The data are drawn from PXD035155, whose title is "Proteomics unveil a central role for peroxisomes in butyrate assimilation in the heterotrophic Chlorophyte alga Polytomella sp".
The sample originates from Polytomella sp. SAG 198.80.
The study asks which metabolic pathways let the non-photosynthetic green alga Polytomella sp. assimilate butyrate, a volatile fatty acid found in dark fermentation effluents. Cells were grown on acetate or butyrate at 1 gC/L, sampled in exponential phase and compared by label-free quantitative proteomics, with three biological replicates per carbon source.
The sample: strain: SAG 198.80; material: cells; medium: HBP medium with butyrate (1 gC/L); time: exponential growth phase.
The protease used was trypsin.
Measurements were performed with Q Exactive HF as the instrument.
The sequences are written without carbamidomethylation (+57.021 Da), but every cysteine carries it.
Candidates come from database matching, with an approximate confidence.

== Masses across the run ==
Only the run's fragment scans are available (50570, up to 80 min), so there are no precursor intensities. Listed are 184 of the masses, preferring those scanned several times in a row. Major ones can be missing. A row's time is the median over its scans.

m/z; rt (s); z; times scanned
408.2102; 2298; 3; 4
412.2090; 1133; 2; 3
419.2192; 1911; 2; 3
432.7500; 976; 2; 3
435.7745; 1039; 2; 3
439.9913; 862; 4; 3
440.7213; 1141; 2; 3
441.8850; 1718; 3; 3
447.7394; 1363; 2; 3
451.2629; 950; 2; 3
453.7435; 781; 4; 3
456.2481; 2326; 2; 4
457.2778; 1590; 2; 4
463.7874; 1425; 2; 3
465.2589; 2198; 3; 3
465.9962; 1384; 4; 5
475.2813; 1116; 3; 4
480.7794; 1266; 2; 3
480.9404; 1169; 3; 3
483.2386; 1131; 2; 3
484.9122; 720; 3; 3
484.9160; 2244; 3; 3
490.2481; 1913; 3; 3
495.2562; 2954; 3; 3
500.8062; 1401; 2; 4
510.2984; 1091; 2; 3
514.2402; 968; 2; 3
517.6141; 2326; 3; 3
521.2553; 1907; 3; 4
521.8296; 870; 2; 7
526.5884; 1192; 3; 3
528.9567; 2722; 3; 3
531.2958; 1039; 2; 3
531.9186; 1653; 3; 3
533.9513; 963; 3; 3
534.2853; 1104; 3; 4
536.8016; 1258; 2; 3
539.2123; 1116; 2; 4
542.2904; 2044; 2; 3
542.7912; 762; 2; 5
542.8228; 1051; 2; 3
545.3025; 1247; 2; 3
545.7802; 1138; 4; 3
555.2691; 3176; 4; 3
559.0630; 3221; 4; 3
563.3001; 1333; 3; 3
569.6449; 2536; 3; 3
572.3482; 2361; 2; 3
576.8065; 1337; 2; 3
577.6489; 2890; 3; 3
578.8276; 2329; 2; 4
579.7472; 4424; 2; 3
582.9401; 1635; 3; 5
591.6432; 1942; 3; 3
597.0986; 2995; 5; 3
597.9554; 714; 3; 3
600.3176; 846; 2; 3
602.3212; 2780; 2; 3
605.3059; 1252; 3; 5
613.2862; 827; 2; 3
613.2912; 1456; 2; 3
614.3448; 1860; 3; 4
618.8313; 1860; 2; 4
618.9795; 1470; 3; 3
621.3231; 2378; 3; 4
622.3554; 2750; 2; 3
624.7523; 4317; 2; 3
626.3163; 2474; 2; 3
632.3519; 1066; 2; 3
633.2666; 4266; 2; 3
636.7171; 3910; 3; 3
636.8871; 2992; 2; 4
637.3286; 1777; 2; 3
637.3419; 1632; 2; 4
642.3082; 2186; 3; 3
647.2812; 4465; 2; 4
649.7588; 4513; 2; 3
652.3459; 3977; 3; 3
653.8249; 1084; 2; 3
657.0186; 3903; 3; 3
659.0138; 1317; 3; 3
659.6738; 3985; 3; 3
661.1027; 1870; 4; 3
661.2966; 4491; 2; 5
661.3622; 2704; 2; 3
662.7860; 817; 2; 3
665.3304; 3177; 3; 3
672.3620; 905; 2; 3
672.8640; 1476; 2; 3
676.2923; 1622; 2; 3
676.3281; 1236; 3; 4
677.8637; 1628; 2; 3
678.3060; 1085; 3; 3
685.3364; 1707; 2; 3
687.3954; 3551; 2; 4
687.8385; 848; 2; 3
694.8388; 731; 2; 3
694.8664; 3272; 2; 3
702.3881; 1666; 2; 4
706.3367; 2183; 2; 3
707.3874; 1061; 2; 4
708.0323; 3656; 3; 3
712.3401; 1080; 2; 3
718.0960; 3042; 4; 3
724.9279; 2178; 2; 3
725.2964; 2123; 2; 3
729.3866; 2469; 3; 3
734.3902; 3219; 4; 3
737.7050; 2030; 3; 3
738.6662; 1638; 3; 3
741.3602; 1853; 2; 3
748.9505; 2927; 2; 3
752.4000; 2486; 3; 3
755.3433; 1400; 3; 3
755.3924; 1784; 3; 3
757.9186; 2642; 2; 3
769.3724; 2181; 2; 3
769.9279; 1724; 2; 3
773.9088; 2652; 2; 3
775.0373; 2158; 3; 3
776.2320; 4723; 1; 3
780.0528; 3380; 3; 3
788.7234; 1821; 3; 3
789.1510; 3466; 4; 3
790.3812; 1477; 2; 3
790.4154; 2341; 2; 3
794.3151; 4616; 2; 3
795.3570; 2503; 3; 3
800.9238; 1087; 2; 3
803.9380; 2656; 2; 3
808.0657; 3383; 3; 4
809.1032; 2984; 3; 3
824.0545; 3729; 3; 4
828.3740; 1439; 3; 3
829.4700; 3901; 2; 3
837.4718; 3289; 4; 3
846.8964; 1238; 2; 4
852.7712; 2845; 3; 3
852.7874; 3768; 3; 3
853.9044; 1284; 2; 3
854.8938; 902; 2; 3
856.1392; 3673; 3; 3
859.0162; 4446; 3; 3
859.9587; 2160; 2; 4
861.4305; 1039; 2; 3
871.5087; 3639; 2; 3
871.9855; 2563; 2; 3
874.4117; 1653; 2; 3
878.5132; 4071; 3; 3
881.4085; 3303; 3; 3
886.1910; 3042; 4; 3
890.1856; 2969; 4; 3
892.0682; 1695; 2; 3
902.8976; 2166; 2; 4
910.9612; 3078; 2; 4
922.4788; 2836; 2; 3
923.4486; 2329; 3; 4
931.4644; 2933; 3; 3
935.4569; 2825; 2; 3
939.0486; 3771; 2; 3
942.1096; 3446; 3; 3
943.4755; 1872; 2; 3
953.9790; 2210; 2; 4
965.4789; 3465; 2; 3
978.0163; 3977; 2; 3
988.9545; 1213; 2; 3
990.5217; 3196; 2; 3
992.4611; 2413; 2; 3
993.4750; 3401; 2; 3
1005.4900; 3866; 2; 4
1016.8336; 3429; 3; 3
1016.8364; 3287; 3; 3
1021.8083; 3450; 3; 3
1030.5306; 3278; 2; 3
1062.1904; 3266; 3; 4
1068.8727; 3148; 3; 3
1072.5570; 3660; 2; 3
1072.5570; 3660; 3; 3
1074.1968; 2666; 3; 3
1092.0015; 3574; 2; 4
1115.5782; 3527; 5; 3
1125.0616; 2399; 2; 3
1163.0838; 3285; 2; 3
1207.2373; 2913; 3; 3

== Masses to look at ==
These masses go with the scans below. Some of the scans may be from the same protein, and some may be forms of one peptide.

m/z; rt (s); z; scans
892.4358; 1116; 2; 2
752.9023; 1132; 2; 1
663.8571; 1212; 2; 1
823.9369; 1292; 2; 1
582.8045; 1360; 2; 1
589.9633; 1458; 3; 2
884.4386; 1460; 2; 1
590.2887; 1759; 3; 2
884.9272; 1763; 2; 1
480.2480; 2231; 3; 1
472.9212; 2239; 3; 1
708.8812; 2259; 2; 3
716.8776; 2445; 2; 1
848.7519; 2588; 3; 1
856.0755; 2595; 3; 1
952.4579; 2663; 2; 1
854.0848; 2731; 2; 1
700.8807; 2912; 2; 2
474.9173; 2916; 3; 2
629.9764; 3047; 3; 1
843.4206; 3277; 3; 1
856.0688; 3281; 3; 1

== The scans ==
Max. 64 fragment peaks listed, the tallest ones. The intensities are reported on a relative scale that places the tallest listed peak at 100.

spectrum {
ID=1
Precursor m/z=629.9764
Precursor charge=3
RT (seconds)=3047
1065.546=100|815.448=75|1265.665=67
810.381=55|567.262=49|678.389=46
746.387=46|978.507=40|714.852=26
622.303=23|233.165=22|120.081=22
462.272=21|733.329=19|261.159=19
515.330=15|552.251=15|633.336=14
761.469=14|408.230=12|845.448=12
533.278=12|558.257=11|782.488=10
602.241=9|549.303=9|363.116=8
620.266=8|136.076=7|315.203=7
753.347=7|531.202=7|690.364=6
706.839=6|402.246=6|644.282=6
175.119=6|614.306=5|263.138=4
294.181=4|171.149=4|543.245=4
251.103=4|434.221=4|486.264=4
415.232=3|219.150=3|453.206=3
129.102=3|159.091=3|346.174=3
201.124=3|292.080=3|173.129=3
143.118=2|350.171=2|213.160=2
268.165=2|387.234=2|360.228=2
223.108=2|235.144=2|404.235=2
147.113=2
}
Candidates, best first:
1. CMAISVAVFVGGM[Oxidation]SPAFK | firm, 99%
From: methylmalonate-semialdehyde dehydrogenase (CoA acylating) (PPAR00522_LOCUS416, A0A7S0UIT6, Polytomella parva)
Ion assignments: {"y1": 147.113, "y2": 294.181, "y4": 462.272, "y5": 549.303, "y8": 810.381, "b2": 292.080, "b3": 363.116, "y1-H2O": 129.102, "y8-CH4SO": 746.387, "y9-CH4SO": 845.448, "imm(F)": 120.081}
Likely interfering peptide: FLVVYSLSYHYLGGLR (3+, m/z 629.68): y1 175.119, b2 261.159, b3 360.228, y4 402.246, y5 515.330, y6 678.389, y7 815.448, y9 1065.546, y11 1265.665

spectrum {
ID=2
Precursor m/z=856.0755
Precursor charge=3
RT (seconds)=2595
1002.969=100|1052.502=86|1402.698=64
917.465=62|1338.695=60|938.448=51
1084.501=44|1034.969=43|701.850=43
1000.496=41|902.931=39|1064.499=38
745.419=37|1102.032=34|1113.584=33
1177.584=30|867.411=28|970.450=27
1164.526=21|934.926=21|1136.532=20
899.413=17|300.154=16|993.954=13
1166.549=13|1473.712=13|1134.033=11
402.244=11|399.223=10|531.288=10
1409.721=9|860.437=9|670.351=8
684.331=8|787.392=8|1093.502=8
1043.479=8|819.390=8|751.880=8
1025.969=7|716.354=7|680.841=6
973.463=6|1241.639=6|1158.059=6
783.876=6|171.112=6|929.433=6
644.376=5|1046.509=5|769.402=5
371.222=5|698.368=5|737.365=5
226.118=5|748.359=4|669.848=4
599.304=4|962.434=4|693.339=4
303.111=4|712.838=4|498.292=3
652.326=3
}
Candidates, best first: no confident match

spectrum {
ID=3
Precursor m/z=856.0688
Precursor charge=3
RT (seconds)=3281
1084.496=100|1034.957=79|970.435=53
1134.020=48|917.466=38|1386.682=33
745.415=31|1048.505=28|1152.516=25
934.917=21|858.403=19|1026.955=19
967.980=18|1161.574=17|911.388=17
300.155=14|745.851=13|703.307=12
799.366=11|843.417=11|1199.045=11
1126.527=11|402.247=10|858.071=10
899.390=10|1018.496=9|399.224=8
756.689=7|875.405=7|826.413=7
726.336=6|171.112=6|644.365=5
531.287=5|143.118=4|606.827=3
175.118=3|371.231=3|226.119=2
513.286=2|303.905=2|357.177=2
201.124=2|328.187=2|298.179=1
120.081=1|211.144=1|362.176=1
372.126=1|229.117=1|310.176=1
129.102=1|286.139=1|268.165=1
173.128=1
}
Candidates, best first: not identified

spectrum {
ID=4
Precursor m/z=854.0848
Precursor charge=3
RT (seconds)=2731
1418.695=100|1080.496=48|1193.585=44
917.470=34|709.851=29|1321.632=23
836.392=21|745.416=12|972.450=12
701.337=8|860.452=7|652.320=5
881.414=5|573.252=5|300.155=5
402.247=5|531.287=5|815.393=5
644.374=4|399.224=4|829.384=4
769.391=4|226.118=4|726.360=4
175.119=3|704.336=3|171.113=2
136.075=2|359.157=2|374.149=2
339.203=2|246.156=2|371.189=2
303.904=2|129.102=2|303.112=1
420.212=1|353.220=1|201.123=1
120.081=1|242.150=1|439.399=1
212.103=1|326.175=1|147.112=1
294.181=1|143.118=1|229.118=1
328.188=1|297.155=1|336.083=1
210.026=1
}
Candidates, best first:
1. GLEVVEAACAAAPQLM[Dioxidation]GDTIEGVAR | good, 90%
From: methylmalonate-semialdehyde dehydrogenase (CoA acylating) (PPAR00522_LOCUS416, A0A7S0UIT6, Polytomella parva)
Ion assignments: {"y1": 175.119, "y2": 246.156, "y4": 402.247, "y5": 531.287, "y6": 644.374, "y7": 745.416, "y8": 860.452, "y9": 917.470, "y10": 1080.496, "y11": 1193.585, "y12": 1321.632, "y13": 1418.695, "y13^2": 709.851, "b2": 171.113, "b3": 300.155, "b4": 399.224, "y12-H2O^2": 652.320, "y13-NH3^2": 701.337, "a2": 143.118, "int EV-CO": 201.123, "int PQ": 226.118, "int EV": 229.118, "int QL": 242.150, "int APQ": 297.155, "int AAC": 303.112, "int EVV": 328.188, "int PQL": 339.203, "int AACA": 374.149}

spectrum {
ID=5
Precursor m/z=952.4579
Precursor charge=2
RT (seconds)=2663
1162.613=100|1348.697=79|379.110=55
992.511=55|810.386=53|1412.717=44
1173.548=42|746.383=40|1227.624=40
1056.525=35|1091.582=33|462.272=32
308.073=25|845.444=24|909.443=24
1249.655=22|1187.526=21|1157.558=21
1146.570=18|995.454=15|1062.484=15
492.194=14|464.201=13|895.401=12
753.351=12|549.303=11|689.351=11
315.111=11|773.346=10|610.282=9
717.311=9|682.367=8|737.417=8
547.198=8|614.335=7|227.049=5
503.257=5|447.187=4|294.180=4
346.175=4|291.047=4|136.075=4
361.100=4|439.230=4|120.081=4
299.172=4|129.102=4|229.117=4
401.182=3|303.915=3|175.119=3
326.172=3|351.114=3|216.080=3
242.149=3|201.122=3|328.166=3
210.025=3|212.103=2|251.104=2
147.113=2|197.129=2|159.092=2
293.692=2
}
Compared with scan 1, this peptide measures about 15.99 Da heavier. Shared peaks include that scan's y1, y2, y4, y5 and y8. Shifted by that mass: scan 1's b2 to 308.073, b3 to 379.110.
Candidates, best first:
1. CM[Oxidation]AISVAVFVGGM[Oxidation]SPAFK | firm, 99%
From: methylmalonate-semialdehyde dehydrogenase (CoA acylating) (PPAR00522_LOCUS416, A0A7S0UIT6, Polytomella parva)
Ion assignments: {"y1": 147.113, "y2": 294.180, "y4": 462.272, "y5": 549.303, "y7": 753.351, "y8": 810.386, "y9": 909.443, "y10": 1056.525, "y14": 1412.717, "b2": 308.073, "b3": 379.110, "b4": 492.194, "b9": 995.454, "y1-H2O": 129.102, "y8-CH4SO": 746.383, "y11-CH4SO": 1091.582, "b3-CH4SO": 315.111, "b3-H2O": 361.100, "a3": 351.114, "a4": 464.201, "imm(F)": 120.081}

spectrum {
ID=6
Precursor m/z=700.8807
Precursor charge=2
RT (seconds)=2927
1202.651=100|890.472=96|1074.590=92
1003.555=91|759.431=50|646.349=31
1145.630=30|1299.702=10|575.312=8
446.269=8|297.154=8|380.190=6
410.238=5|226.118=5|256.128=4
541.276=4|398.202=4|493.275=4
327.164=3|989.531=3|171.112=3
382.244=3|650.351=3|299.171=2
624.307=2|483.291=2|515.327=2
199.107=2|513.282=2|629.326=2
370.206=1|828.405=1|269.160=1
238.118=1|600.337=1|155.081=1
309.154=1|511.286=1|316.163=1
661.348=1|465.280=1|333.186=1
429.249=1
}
Candidates, best first:
1. TPGAALMLAELASR | firm, 99%
From: methylmalonate-semialdehyde dehydrogenase (CoA acylating) (PPAR00522_LOCUS416, A0A7S0UIT6, Polytomella parva)
Ion assignments: {"y3": 333.186, "y4": 446.269, "y5": 575.312, "y6": 646.349, "y7": 759.431, "y8": 890.472, "y9": 1003.555, "y10": 1074.590, "y11": 1145.630, "y12": 1202.651, "y13": 1299.702, "y13^2": 650.351, "b2": 199.107, "b3": 256.128, "b4": 327.164, "b5": 398.202, "b6": 511.286, "y3-NH3": 316.163, "y6-NH3": 629.326, "b3-H2O": 238.118, "b4-H2O": 309.154, "b5-H2O": 380.190, "b6-H2O": 493.275, "a2": 171.112, "a4": 299.171, "a5": 370.206, "a6": 483.291, "int PG": 155.081, "int PGA": 226.118, "int PGAA": 297.154, "int PGAAL": 410.238, "int ALML": 429.249, "int PGAALM": 541.276}

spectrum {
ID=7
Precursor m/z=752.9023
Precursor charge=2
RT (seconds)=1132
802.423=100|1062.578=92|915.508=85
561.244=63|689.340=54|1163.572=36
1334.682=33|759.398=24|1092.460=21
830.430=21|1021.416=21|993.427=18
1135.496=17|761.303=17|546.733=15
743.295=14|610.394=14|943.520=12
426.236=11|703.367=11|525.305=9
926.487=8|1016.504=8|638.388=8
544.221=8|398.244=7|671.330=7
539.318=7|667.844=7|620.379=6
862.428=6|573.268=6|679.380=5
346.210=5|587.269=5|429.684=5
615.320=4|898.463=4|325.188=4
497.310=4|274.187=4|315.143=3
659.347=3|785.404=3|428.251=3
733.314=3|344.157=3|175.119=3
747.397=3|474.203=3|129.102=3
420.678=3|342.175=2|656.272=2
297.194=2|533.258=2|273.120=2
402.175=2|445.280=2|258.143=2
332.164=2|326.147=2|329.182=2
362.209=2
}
Candidates, best first:
1. VAGNTFILKPCER | firm, 99%
From: methylmalonate-semialdehyde dehydrogenase (CoA acylating) (PPAR00522_LOCUS416, A0A7S0UIT6, Polytomella parva)
Ion assignments: {"y1": 175.119, "y4": 561.244, "y5": 689.340, "y6": 802.423, "y7": 915.508, "y8": 1062.578, "y11": 1334.682, "y11^2": 667.844, "b4": 342.175, "b7": 703.367, "y4-NH3": 544.221, "y5-H2O": 671.330, "y6-NH3": 785.404, "b6-NH3": 573.268, "int GNT": 273.120, "int AGNT": 344.157, "int TFI": 362.209}

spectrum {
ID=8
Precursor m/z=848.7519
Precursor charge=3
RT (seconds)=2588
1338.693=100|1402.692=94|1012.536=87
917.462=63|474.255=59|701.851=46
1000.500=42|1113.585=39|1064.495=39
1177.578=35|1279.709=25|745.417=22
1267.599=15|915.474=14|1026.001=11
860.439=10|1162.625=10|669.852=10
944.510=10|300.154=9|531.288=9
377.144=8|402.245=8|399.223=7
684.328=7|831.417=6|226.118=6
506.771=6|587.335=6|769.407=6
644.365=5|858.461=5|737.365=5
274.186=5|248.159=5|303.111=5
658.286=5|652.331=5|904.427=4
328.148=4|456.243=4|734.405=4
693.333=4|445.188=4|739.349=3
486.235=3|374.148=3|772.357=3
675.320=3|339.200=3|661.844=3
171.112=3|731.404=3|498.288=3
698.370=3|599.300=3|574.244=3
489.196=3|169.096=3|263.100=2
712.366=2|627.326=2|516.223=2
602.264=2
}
Against scan 4, the neutral mass is about 16.00 Da lighter. Recurring here: that scan's b3, b4, y4, y5, y6, y7, y8 and y9. Moved by the same mass, divided by the ion's charge: scan 4's y10 to 1064.495, y11 to 1177.578, y13 to 1402.692, y13^2 to 701.851.
Candidates, best first:
1. GLEVVEAACAAAPQLM[Oxidation]GDTIEGVAR | firm, 99%
From: methylmalonate-semialdehyde dehydrogenase (CoA acylating) (PPAR00522_LOCUS416, A0A7S0UIT6, Polytomella parva)
Ion assignments: {"y4": 402.245, "y5": 531.288, "y6": 644.365, "y7": 745.417, "y8": 860.439, "y9": 917.462, "y10": 1064.495, "y11": 1177.578, "y13": 1402.692, "y13^2": 701.851, "y14^2": 737.365, "b2": 171.112, "b3": 300.154, "b4": 399.223, "b5": 498.288, "b6": 627.326, "b7": 698.370, "b8": 769.407, "y10-CH4SO": 1000.500, "y11-CH4SO": 1113.585, "y13-CH4SO": 1338.693, "y13-CH4SO^2": 669.852, "y13-NH3^2": 693.333, "int AP": 169.096, "int PQ": 226.118, "int AAC": 303.111, "int PQL": 339.200, "int AACA": 374.148, "int PQLM[Oxidation]": 486.235, "int PQLM[Oxidation]GD": 658.286}

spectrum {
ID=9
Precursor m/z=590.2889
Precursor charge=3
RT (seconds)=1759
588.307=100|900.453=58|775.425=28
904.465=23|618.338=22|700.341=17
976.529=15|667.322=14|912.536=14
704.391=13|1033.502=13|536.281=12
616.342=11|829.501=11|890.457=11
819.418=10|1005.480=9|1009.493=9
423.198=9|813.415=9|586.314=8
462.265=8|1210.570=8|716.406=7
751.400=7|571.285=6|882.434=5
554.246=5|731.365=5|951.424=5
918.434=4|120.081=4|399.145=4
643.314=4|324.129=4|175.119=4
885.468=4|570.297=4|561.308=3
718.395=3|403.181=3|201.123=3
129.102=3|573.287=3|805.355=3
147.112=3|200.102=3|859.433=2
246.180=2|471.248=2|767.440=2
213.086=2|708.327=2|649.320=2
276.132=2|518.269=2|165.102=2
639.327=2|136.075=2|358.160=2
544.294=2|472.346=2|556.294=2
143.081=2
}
Candidates, best first:
1. N[Deamidated]HAVIMPDADIESTVR | firm, 98%
From: methylmalonate-semialdehyde dehydrogenase (CoA acylating) (PPAR00522_LOCUS416, A0A7S0UIT6, Polytomella parva)
Ion assignments: {"y1": 175.119, "y4": 462.265, "y6": 704.391, "y7": 819.418, "y8": 890.457, "y9": 1005.480, "b3": 324.129, "b4": 423.198, "b5": 536.281, "b6": 667.322, "b5-H2O": 518.269, "a6": 639.327}

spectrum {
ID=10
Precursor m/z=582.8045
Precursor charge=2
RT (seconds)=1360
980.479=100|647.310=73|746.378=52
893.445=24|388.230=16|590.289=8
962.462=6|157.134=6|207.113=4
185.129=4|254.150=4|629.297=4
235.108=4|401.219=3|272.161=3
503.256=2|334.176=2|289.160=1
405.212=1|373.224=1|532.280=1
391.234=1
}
Candidates, best first:
1. AISFVGSDVGGR | firm, 99%
From: methylmalonate-semialdehyde dehydrogenase (CoA acylating) (PPAR00522_LOCUS416, A0A7S0UIT6, Polytomella parva)
Ion assignments: {"y3": 289.160, "y4": 388.230, "y5": 503.256, "y6": 590.289, "y7": 647.310, "y8": 746.378, "y9": 893.445, "y10": 980.479, "b2": 185.129, "b3": 272.161, "y7-H2O": 629.297, "y10-H2O": 962.462, "b3-H2O": 254.150, "b4-H2O": 401.219, "a2": 157.134, "int SF-CO": 207.113, "int SF": 235.108, "int SFV": 334.176}

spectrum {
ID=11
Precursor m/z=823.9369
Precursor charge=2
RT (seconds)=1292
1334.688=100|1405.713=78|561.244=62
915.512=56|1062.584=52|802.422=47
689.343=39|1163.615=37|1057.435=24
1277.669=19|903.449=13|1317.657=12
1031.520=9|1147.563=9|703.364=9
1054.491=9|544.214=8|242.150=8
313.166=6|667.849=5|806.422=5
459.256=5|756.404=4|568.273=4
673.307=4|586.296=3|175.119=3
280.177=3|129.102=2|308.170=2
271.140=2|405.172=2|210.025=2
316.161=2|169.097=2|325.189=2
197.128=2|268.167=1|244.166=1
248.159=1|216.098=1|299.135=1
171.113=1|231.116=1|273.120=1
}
Compared with scan 7, the neutral mass is about 142.07 Da heavier. Shared peaks include that scan's y1, y4, y5, y6, y7, y8, y11 and y11^2.
Candidates, best first:
1. AAVAGNTFILKPCER | firm, 99%
From: methylmalonate-semialdehyde dehydrogenase (CoA acylating) (PPAR00522_LOCUS416, A0A7S0UIT6, Polytomella parva)
Ion assignments: {"y1": 175.119, "y4": 561.244, "y5": 689.343, "y6": 802.422, "y7": 915.512, "y8": 1062.584, "y9": 1163.615, "y10": 1277.669, "y11": 1334.688, "y11^2": 667.849, "y12": 1405.713, "y12^2": 703.364, "b3": 242.150, "y4-NH3": 544.214, "y11-NH3": 1317.657, "b7-NH3": 568.273, "int AV": 171.113, "int NT": 216.098, "int GNT": 273.120}

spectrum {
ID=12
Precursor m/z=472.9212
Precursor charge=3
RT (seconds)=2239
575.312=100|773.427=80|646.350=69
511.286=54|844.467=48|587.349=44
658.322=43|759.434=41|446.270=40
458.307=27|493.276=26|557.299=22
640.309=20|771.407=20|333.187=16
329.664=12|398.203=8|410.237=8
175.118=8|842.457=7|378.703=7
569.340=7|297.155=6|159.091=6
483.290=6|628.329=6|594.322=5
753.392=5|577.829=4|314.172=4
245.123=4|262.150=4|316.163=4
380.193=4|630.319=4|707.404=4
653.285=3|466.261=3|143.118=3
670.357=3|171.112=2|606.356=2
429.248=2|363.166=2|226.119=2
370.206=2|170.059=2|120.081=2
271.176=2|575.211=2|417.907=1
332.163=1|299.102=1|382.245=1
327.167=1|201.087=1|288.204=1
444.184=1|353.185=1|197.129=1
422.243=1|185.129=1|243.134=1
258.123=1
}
Compared with scan 6, this peptide measures about 15.99 Da heavier. Recurring here: that scan's b4, b5, b6, y3, y4, y5, y6 and y7.
Candidates, best first:
1. TPGAALM[Oxidation]LAELASR | firm, 99%
From: methylmalonate-semialdehyde dehydrogenase (CoA acylating) (PPAR00522_LOCUS416, A0A7S0UIT6, Polytomella parva)
Ion assignments: {"y1": 175.118, "y2": 262.150, "y3": 333.187, "y4": 446.270, "y5": 575.312, "y6": 646.350, "y7": 759.434, "b4": 327.167, "b5": 398.203, "b6": 511.286, "b7": 658.322, "b8": 771.407, "y2-NH3": 245.123, "y3-NH3": 316.163, "y4-NH3": 429.248, "y5-H2O": 557.299, "b5-H2O": 380.193, "b6-H2O": 493.276, "b7-CH4SO": 594.322, "b7-H2O": 640.309, "b8-CH4SO": 707.404, "b8-H2O": 753.392, "a2": 171.112, "a5": 370.206, "a6": 483.290, "int AL": 185.129, "int AE": 201.087, "int PGA": 226.119, "int EL": 243.134, "int PGAA": 297.155, "int LAE": 314.172, "int ALM[Oxidation]": 332.163, "int PGAAL": 410.237}

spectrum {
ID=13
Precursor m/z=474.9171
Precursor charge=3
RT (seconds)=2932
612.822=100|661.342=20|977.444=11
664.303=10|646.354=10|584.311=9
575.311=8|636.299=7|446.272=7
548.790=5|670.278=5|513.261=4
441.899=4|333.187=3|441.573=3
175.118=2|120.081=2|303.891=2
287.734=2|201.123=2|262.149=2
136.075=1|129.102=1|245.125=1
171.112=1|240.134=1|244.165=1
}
Candidates, best first: no peptide assigned

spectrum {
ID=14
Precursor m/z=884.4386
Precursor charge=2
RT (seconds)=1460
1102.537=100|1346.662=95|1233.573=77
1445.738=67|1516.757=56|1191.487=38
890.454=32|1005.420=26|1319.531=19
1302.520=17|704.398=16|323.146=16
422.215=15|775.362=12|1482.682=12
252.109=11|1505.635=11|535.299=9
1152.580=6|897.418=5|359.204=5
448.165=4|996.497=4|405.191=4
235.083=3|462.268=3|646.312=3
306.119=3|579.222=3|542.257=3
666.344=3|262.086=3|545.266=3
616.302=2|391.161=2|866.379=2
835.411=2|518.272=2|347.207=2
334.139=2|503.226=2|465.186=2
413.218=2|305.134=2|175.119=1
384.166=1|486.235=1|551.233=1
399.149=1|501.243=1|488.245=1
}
Against scan 9, the neutral mass is about 0.98 Da lighter. The peaks in common include scan 9's y1, y4, y6 and y8. Moved by the same mass: that scan's b3 to 323.146, b4 to 422.215, b5 to 535.299, b6 to 666.344.
Candidates, best first:
1. NHAVIMPDADIESTVR | firm, 99%
From: methylmalonate-semialdehyde dehydrogenase (CoA acylating) (PPAR00522_LOCUS416, A0A7S0UIT6, Polytomella parva)
Ion assignments: {"y1": 175.119, "y4": 462.268, "y6": 704.398, "y8": 890.454, "y10": 1102.537, "y11": 1233.573, "y12": 1346.662, "y13": 1445.738, "y14": 1516.757, "b2": 252.109, "b3": 323.146, "b4": 422.215, "b5": 535.299, "b6": 666.344, "b2-NH3": 235.083, "b3-H2O": 305.134, "b3-NH3": 306.119, "b4-NH3": 405.191, "b5-NH3": 518.272, "int PDAD": 399.149}

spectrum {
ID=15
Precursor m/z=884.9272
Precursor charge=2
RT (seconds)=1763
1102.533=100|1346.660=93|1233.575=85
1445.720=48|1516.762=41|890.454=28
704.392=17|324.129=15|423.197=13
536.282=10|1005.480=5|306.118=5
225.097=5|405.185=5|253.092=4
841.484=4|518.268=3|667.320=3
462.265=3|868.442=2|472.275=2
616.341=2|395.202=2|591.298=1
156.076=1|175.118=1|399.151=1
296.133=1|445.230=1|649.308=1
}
Same neutral mass as scan 9, at another charge and at about the same time. Recurring here: scan 9's b4, b5, b6, y1, y4, y6, y8 and y9.
Candidates, best first:
1. N[Deamidated]HAVIMPDADIESTVR | firm, 98%
From: methylmalonate-semialdehyde dehydrogenase (CoA acylating) (PPAR00522_LOCUS416, A0A7S0UIT6, Polytomella parva)
Ion assignments: {"y1": 175.118, "y4": 462.265, "y6": 704.392, "y8": 890.454, "y9": 1005.480, "y10": 1102.533, "y11": 1233.575, "y12": 1346.660, "y13": 1445.720, "y14": 1516.762, "b2": 253.092, "b3": 324.129, "b4": 423.197, "b5": 536.282, "b6": 667.320, "b3-H2O": 306.118, "b4-H2O": 405.185, "b5-H2O": 518.268, "b6-H2O": 649.308, "a2": 225.097, "a3": 296.133, "a4": 395.202, "int PDAD": 399.151}

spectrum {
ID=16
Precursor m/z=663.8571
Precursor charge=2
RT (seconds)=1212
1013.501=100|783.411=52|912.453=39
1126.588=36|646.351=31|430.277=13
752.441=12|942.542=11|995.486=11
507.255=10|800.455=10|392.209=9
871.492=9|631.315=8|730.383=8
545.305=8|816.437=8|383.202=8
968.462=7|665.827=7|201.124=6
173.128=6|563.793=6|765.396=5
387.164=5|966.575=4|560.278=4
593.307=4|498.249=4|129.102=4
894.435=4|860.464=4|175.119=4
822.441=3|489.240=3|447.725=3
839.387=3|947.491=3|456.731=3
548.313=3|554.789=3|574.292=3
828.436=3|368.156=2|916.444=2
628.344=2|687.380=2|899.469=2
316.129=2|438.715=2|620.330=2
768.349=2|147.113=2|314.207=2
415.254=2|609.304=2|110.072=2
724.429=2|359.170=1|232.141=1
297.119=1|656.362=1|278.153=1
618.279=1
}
Candidates, best first:
1. SLITEHTDAIAR | firm, 99%
From: methylmalonate-semialdehyde dehydrogenase (CoA acylating) (PPAR00522_LOCUS416, A0A7S0UIT6, Polytomella parva)
Ion assignments: {"y1": 175.119, "y4": 430.277, "y5": 545.305, "y6": 646.351, "y7": 783.411, "y7^2": 392.209, "y8": 912.453, "y8^2": 456.731, "y9": 1013.501, "y9^2": 507.255, "y10": 1126.588, "y10^2": 563.793, "b2": 201.124, "b3": 314.207, "b4": 415.254, "b9": 968.462, "y6-H2O": 628.344, "y7-H2O": 765.396, "y7-H2O^2": 383.202, "y8-H2O": 894.435, "y8-H2O^2": 447.725, "y9-H2O": 995.486, "y9-H2O^2": 498.249, "y10-H2O^2": 554.789, "a2": 173.128, "int TEH": 368.156, "imm(H)": 110.072}

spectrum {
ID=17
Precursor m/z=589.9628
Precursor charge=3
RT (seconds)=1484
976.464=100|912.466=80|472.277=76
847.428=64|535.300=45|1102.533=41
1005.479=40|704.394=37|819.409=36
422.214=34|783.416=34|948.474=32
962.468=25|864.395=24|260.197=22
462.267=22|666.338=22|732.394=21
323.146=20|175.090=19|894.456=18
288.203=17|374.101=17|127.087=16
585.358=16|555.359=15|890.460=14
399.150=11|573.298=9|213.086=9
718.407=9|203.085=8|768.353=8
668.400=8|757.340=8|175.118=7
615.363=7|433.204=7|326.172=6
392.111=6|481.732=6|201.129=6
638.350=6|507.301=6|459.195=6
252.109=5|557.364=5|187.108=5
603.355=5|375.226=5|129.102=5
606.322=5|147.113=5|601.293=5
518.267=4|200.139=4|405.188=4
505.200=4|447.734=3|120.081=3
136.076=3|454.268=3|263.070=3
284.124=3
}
The same neutral mass as scan 14, in a different charge state and at about the same time. Shared peaks include that scan's b4, b5, b6, y1, y4, y6, y8 and y10.
Candidates, best first:
1. NHAVIMPDADIESTVR | firm, 99%
From: methylmalonate-semialdehyde dehydrogenase (CoA acylating) (PPAR00522_LOCUS416, A0A7S0UIT6, Polytomella parva)
Ion assignments: {"y1": 175.118, "y4": 462.267, "y6": 704.394, "y7": 819.409, "y8": 890.460, "y9": 1005.479, "y10": 1102.533, "b2": 252.109, "b3": 323.146, "b4": 422.214, "b5": 535.300, "b6": 666.338, "y5-H2O": 573.298, "b4-NH3": 405.188, "b5-NH3": 518.267, "a5": 507.301, "int PDA": 284.124, "int PDAD": 399.150}

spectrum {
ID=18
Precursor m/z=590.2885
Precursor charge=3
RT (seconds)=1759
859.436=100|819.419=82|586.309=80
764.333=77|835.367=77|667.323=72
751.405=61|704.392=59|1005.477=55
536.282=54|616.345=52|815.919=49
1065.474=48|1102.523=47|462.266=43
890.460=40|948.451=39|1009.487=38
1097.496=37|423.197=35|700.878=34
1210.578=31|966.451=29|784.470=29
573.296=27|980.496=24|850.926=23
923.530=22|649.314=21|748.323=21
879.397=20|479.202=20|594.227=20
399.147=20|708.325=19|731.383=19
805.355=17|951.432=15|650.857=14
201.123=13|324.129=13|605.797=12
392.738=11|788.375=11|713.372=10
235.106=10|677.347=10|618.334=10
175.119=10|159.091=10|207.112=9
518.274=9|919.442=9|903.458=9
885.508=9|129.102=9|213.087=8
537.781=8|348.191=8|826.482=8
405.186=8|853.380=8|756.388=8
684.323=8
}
Same precursor as scan 9 and at about the same time. Recurring here: scan 9's b5, b6, y1, y4, y6, y7, y8 and y9.
Candidates, best first:
1. N[Deamidated]HAVIMPDADIESTVR | firm, 98%
From: methylmalonate-semialdehyde dehydrogenase (CoA acylating) (PPAR00522_LOCUS416, A0A7S0UIT6, Polytomella parva)
Ion assignments: {"y1": 175.119, "y4": 462.266, "y6": 704.392, "y7": 819.419, "y8": 890.460, "y9": 1005.477, "b3": 324.129, "b4": 423.197, "b5": 536.282, "b6": 667.323, "b8": 879.397, "b10": 1065.474, "y5-H2O": 573.296, "b4-H2O": 405.186, "b5-H2O": 518.274, "b6-H2O": 649.314, "int PDAD": 399.147}

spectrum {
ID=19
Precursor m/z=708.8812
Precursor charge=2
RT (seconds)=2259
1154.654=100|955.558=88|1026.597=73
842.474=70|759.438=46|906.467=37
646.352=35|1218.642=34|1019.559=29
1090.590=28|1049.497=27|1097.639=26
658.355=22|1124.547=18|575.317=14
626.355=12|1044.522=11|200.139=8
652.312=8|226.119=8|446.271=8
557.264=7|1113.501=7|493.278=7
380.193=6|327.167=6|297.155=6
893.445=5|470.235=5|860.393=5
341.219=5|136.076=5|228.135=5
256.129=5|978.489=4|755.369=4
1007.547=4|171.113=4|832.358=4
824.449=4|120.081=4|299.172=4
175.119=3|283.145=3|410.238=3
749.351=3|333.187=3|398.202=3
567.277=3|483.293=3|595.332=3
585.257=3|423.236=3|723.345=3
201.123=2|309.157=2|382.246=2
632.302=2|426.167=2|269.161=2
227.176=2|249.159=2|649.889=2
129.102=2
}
The same neutral mass as scan 12, at another charge and at about the same time. The peaks in common include that scan's b4, b5, y1, y3, y4, y5, y6 and y7.
Candidates, best first:
1. TPGAALM[Oxidation]LAELASR | firm, 99%
From: methylmalonate-semialdehyde dehydrogenase (CoA acylating) (PPAR00522_LOCUS416, A0A7S0UIT6, Polytomella parva)
Ion assignments: {"y1": 175.119, "y3": 333.187, "y4": 446.271, "y5": 575.317, "y6": 646.352, "y7": 759.438, "y8": 906.467, "y9": 1019.559, "y10": 1090.590, "y12": 1218.642, "y13^2": 658.355, "b3": 256.129, "b4": 327.167, "b5": 398.202, "y8-CH4SO": 842.474, "y9-CH4SO": 955.558, "y10-CH4SO": 1026.597, "y12-CH4SO": 1154.654, "y13-CH4SO^2": 626.355, "b4-H2O": 309.157, "b5-H2O": 380.193, "b6-H2O": 493.278, "a2": 171.113, "a3": 228.135, "a4": 299.172, "int PGA": 226.119, "int PGAA": 297.155, "int PGAAL": 410.238}

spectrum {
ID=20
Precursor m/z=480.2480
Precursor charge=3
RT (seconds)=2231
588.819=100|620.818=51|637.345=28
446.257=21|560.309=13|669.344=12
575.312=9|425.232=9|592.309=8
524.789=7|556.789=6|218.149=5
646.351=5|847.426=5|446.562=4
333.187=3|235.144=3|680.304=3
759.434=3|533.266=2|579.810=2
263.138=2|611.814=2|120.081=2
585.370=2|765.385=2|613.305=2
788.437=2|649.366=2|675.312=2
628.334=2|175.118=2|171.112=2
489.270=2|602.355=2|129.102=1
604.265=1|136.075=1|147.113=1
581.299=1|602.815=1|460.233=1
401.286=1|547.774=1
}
Candidates, best first: no reliable match

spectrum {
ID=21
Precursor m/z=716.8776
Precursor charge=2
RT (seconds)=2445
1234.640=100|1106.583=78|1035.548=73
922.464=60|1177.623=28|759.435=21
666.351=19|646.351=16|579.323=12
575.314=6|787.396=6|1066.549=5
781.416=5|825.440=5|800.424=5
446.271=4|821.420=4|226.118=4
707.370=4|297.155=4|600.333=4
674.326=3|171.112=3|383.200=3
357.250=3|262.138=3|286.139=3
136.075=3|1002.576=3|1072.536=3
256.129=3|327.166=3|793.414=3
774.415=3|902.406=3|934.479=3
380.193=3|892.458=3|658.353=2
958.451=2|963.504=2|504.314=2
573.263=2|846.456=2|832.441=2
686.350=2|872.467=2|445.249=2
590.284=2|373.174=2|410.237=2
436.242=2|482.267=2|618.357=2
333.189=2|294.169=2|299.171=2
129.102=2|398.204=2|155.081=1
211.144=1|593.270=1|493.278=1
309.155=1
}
Relative to scan 6, this peptide measures about 31.99 Da heavier. Recurring here: scan 6's b3, b4, b5, y3, y4, y5, y6 and y7. Moved by the same mass: scan 6's y8 to 922.464, y9 to 1035.548, y10 to 1106.583, y11 to 1177.623, y12 to 1234.640.
Candidates, best first:
1. TPGAALM[Dioxidation]LAELASR | good, 90%
From: methylmalonate-semialdehyde dehydrogenase (CoA acylating) (PPAR00522_LOCUS416, A0A7S0UIT6, Polytomella parva)
Ion assignments: {"y3": 333.189, "y4": 446.271, "y5": 575.314, "y6": 646.351, "y7": 759.435, "y8": 922.464, "y9": 1035.548, "y10": 1106.583, "y11": 1177.623, "y12": 1234.640, "y13^2": 666.351, "b3": 256.129, "b4": 327.166, "b5": 398.204, "b8": 787.396, "b4-H2O": 309.155, "b5-H2O": 380.193, "b6-H2O": 493.278, "a2": 171.112, "a4": 299.171, "int PG": 155.081, "int PGA": 226.118, "int PGAA": 297.155, "int PGAAL": 410.237}

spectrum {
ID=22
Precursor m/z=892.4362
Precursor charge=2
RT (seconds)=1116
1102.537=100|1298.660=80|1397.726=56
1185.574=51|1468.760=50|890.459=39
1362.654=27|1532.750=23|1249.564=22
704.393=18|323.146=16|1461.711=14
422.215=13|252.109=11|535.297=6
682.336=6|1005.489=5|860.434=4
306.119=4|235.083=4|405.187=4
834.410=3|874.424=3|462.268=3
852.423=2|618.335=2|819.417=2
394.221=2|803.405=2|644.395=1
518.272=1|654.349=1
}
Relative to scan 17, this peptide measures about 15.99 Da heavier. Shared peaks include scan 17's b4, b5, y4, y6, y7, y8, y9 and y10. Shifted by that mass: that scan's b6 to 682.336.
Candidates, best first:
1. NHAVIM[Oxidation]PDADIESTVR | firm, 99%
From: methylmalonate-semialdehyde dehydrogenase (CoA acylating) (PPAR00522_LOCUS416, A0A7S0UIT6, Polytomella parva)
Ion assignments: {"y4": 462.268, "y6": 704.393, "y7": 819.417, "y8": 890.459, "y9": 1005.489, "y10": 1102.537, "y11": 1249.564, "y12": 1362.654, "y13": 1461.711, "y14": 1532.750, "b2": 252.109, "b3": 323.146, "b4": 422.215, "b5": 535.297, "b6": 682.336, "y11-CH4SO": 1185.574, "y12-CH4SO": 1298.660, "y13-CH4SO": 1397.726, "y14-CH4SO": 1468.760, "b2-NH3": 235.083, "b3-NH3": 306.119, "b4-NH3": 405.187, "b5-NH3": 518.272, "b6-CH4SO": 618.335, "a4": 394.221, "precursor-CH4SO^2": 860.434}

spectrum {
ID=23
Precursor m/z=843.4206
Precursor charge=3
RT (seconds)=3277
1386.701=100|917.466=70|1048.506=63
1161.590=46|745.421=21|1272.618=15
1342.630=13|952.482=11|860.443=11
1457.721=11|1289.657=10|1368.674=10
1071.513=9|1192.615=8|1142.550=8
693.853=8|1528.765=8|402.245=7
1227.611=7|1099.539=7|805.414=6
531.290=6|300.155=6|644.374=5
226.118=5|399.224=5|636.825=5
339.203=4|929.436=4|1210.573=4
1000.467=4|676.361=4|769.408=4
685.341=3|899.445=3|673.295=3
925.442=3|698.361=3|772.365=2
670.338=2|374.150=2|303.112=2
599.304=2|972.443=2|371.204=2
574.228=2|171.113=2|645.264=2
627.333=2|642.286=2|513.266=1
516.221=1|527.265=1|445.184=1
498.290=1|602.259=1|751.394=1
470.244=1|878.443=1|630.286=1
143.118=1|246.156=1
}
Against scan 8, the neutral mass is about 15.99 Da lighter. The peaks in common include scan 8's b7, b8, y4, y5, y6, y7, y8 and y9. Moved by the same mass, divided by the ion's charge: that scan's y10 to 1048.506, y11 to 1161.590, y13 to 1386.701, y13^2 to 693.853.
Candidates, best first:
1. GLEVVEAACAAAPQLMGDTIEGVAR | firm, 99%
From: methylmalonate-semialdehyde dehydrogenase (CoA acylating) (PPAR00522_LOCUS416, A0A7S0UIT6, Polytomella parva)
Ion assignments: {"y2": 246.156, "y4": 402.245, "y5": 531.290, "y6": 644.374, "y7": 745.421, "y8": 860.443, "y9": 917.466, "y10": 1048.506, "y11": 1161.590, "y12": 1289.657, "y13": 1386.701, "y13^2": 693.853, "y14": 1457.721, "y15": 1528.765, "b2": 171.113, "b3": 300.155, "b4": 399.224, "b5": 498.290, "b6": 627.333, "b7": 698.361, "b8": 769.408, "b9": 929.436, "b10": 1000.467, "b11": 1071.513, "b12": 1142.550, "y9-H2O": 899.445, "y12-NH3": 1272.618, "y13-H2O": 1368.674, "y13-NH3^2": 685.341, "y24-NH3^2": 1227.611, "b8-H2O": 751.394, "a2": 143.118, "int PQ": 226.118, "int AAC": 303.112, "int PQL": 339.203, "int AACA": 374.150, "int PQLM": 470.244, "int PQLMG": 527.265, "int PQLMGD": 642.286}

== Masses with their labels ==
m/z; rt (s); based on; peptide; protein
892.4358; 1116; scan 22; NHAVIM[Oxidation]PDADIESTVR; methylmalonate-semialdehyde dehydrogenase (CoA acylating) (A0A7S0UIT6)
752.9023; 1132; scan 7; VAGNTFILKPCER; methylmalonate-semialdehyde dehydrogenase (CoA acylating) (A0A7S0UIT6)
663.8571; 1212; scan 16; SLITEHTDAIAR; methylmalonate-semialdehyde dehydrogenase (CoA acylating) (A0A7S0UIT6)
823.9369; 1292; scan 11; AAVAGNTFILKPCER; methylmalonate-semialdehyde dehydrogenase (CoA acylating) (A0A7S0UIT6)
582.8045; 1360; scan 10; AISFVGSDVGGR; methylmalonate-semialdehyde dehydrogenase (CoA acylating) (A0A7S0UIT6)
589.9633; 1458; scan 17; NHAVIMPDADIESTVR; methylmalonate-semialdehyde dehydrogenase (CoA acylating) (A0A7S0UIT6)
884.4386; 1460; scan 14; NHAVIMPDADIESTVR; methylmalonate-semialdehyde dehydrogenase (CoA acylating) (A0A7S0UIT6)
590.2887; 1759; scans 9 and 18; N[Deamidated]HAVIMPDADIESTVR; methylmalonate-semialdehyde dehydrogenase (CoA acylating) (A0A7S0UIT6)
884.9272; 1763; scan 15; N[Deamidated]HAVIMPDADIESTVR; methylmalonate-semialdehyde dehydrogenase (CoA acylating) (A0A7S0UIT6)
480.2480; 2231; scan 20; not assigned; -
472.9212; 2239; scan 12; TPGAALM[Oxidation]LAELASR; methylmalonate-semialdehyde dehydrogenase (CoA acylating) (A0A7S0UIT6)
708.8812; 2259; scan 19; TPGAALM[Oxidation]LAELASR; methylmalonate-semialdehyde dehydrogenase (CoA acylating) (A0A7S0UIT6)
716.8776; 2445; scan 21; TPGAALM[Dioxidation]LAELASR; methylmalonate-semialdehyde dehydrogenase (CoA acylating) (A0A7S0UIT6)
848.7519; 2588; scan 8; GLEVVEAACAAAPQLM[Oxidation]GDTIEGVAR; methylmalonate-semialdehyde dehydrogenase (CoA acylating) (A0A7S0UIT6)
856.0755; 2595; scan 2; not assigned; -
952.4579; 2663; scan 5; CM[Oxidation]AISVAVFVGGM[Oxidation]SPAFK; methylmalonate-semialdehyde dehydrogenase (CoA acylating) (A0A7S0UIT6)
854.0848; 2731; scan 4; GLEVVEAACAAAPQLM[Dioxidation]GDTIEGVAR; methylmalonate-semialdehyde dehydrogenase (CoA acylating) (A0A7S0UIT6)
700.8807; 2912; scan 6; TPGAALMLAELASR; methylmalonate-semialdehyde dehydrogenase (CoA acylating) (A0A7S0UIT6)
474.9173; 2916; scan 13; not assigned; -
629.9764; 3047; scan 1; CMAISVAVFVGGM[Oxidation]SPAFK; methylmalonate-semialdehyde dehydrogenase (CoA acylating) (A0A7S0UIT6)
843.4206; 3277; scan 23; GLEVVEAACAAAPQLMGDTIEGVAR; methylmalonate-semialdehyde dehydrogenase (CoA acylating) (A0A7S0UIT6)
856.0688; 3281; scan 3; not assigned; -

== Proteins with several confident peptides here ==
- Scans 1, 4, 5, 6, 7, 8, 9, 10, 11, 12, 14, 15, 16, 17, 18, 19, 21, 22 and 23: 8 peptides of methylmalonate-semialdehyde dehydrogenase (CoA acylating) (PPAR00522_LOCUS416, A0A7S0UIT6, Polytomella parva). These scans cover residues 112-123, 143-167, 201-229, 258-269, 297-312 and 326-343 of its 574 residues.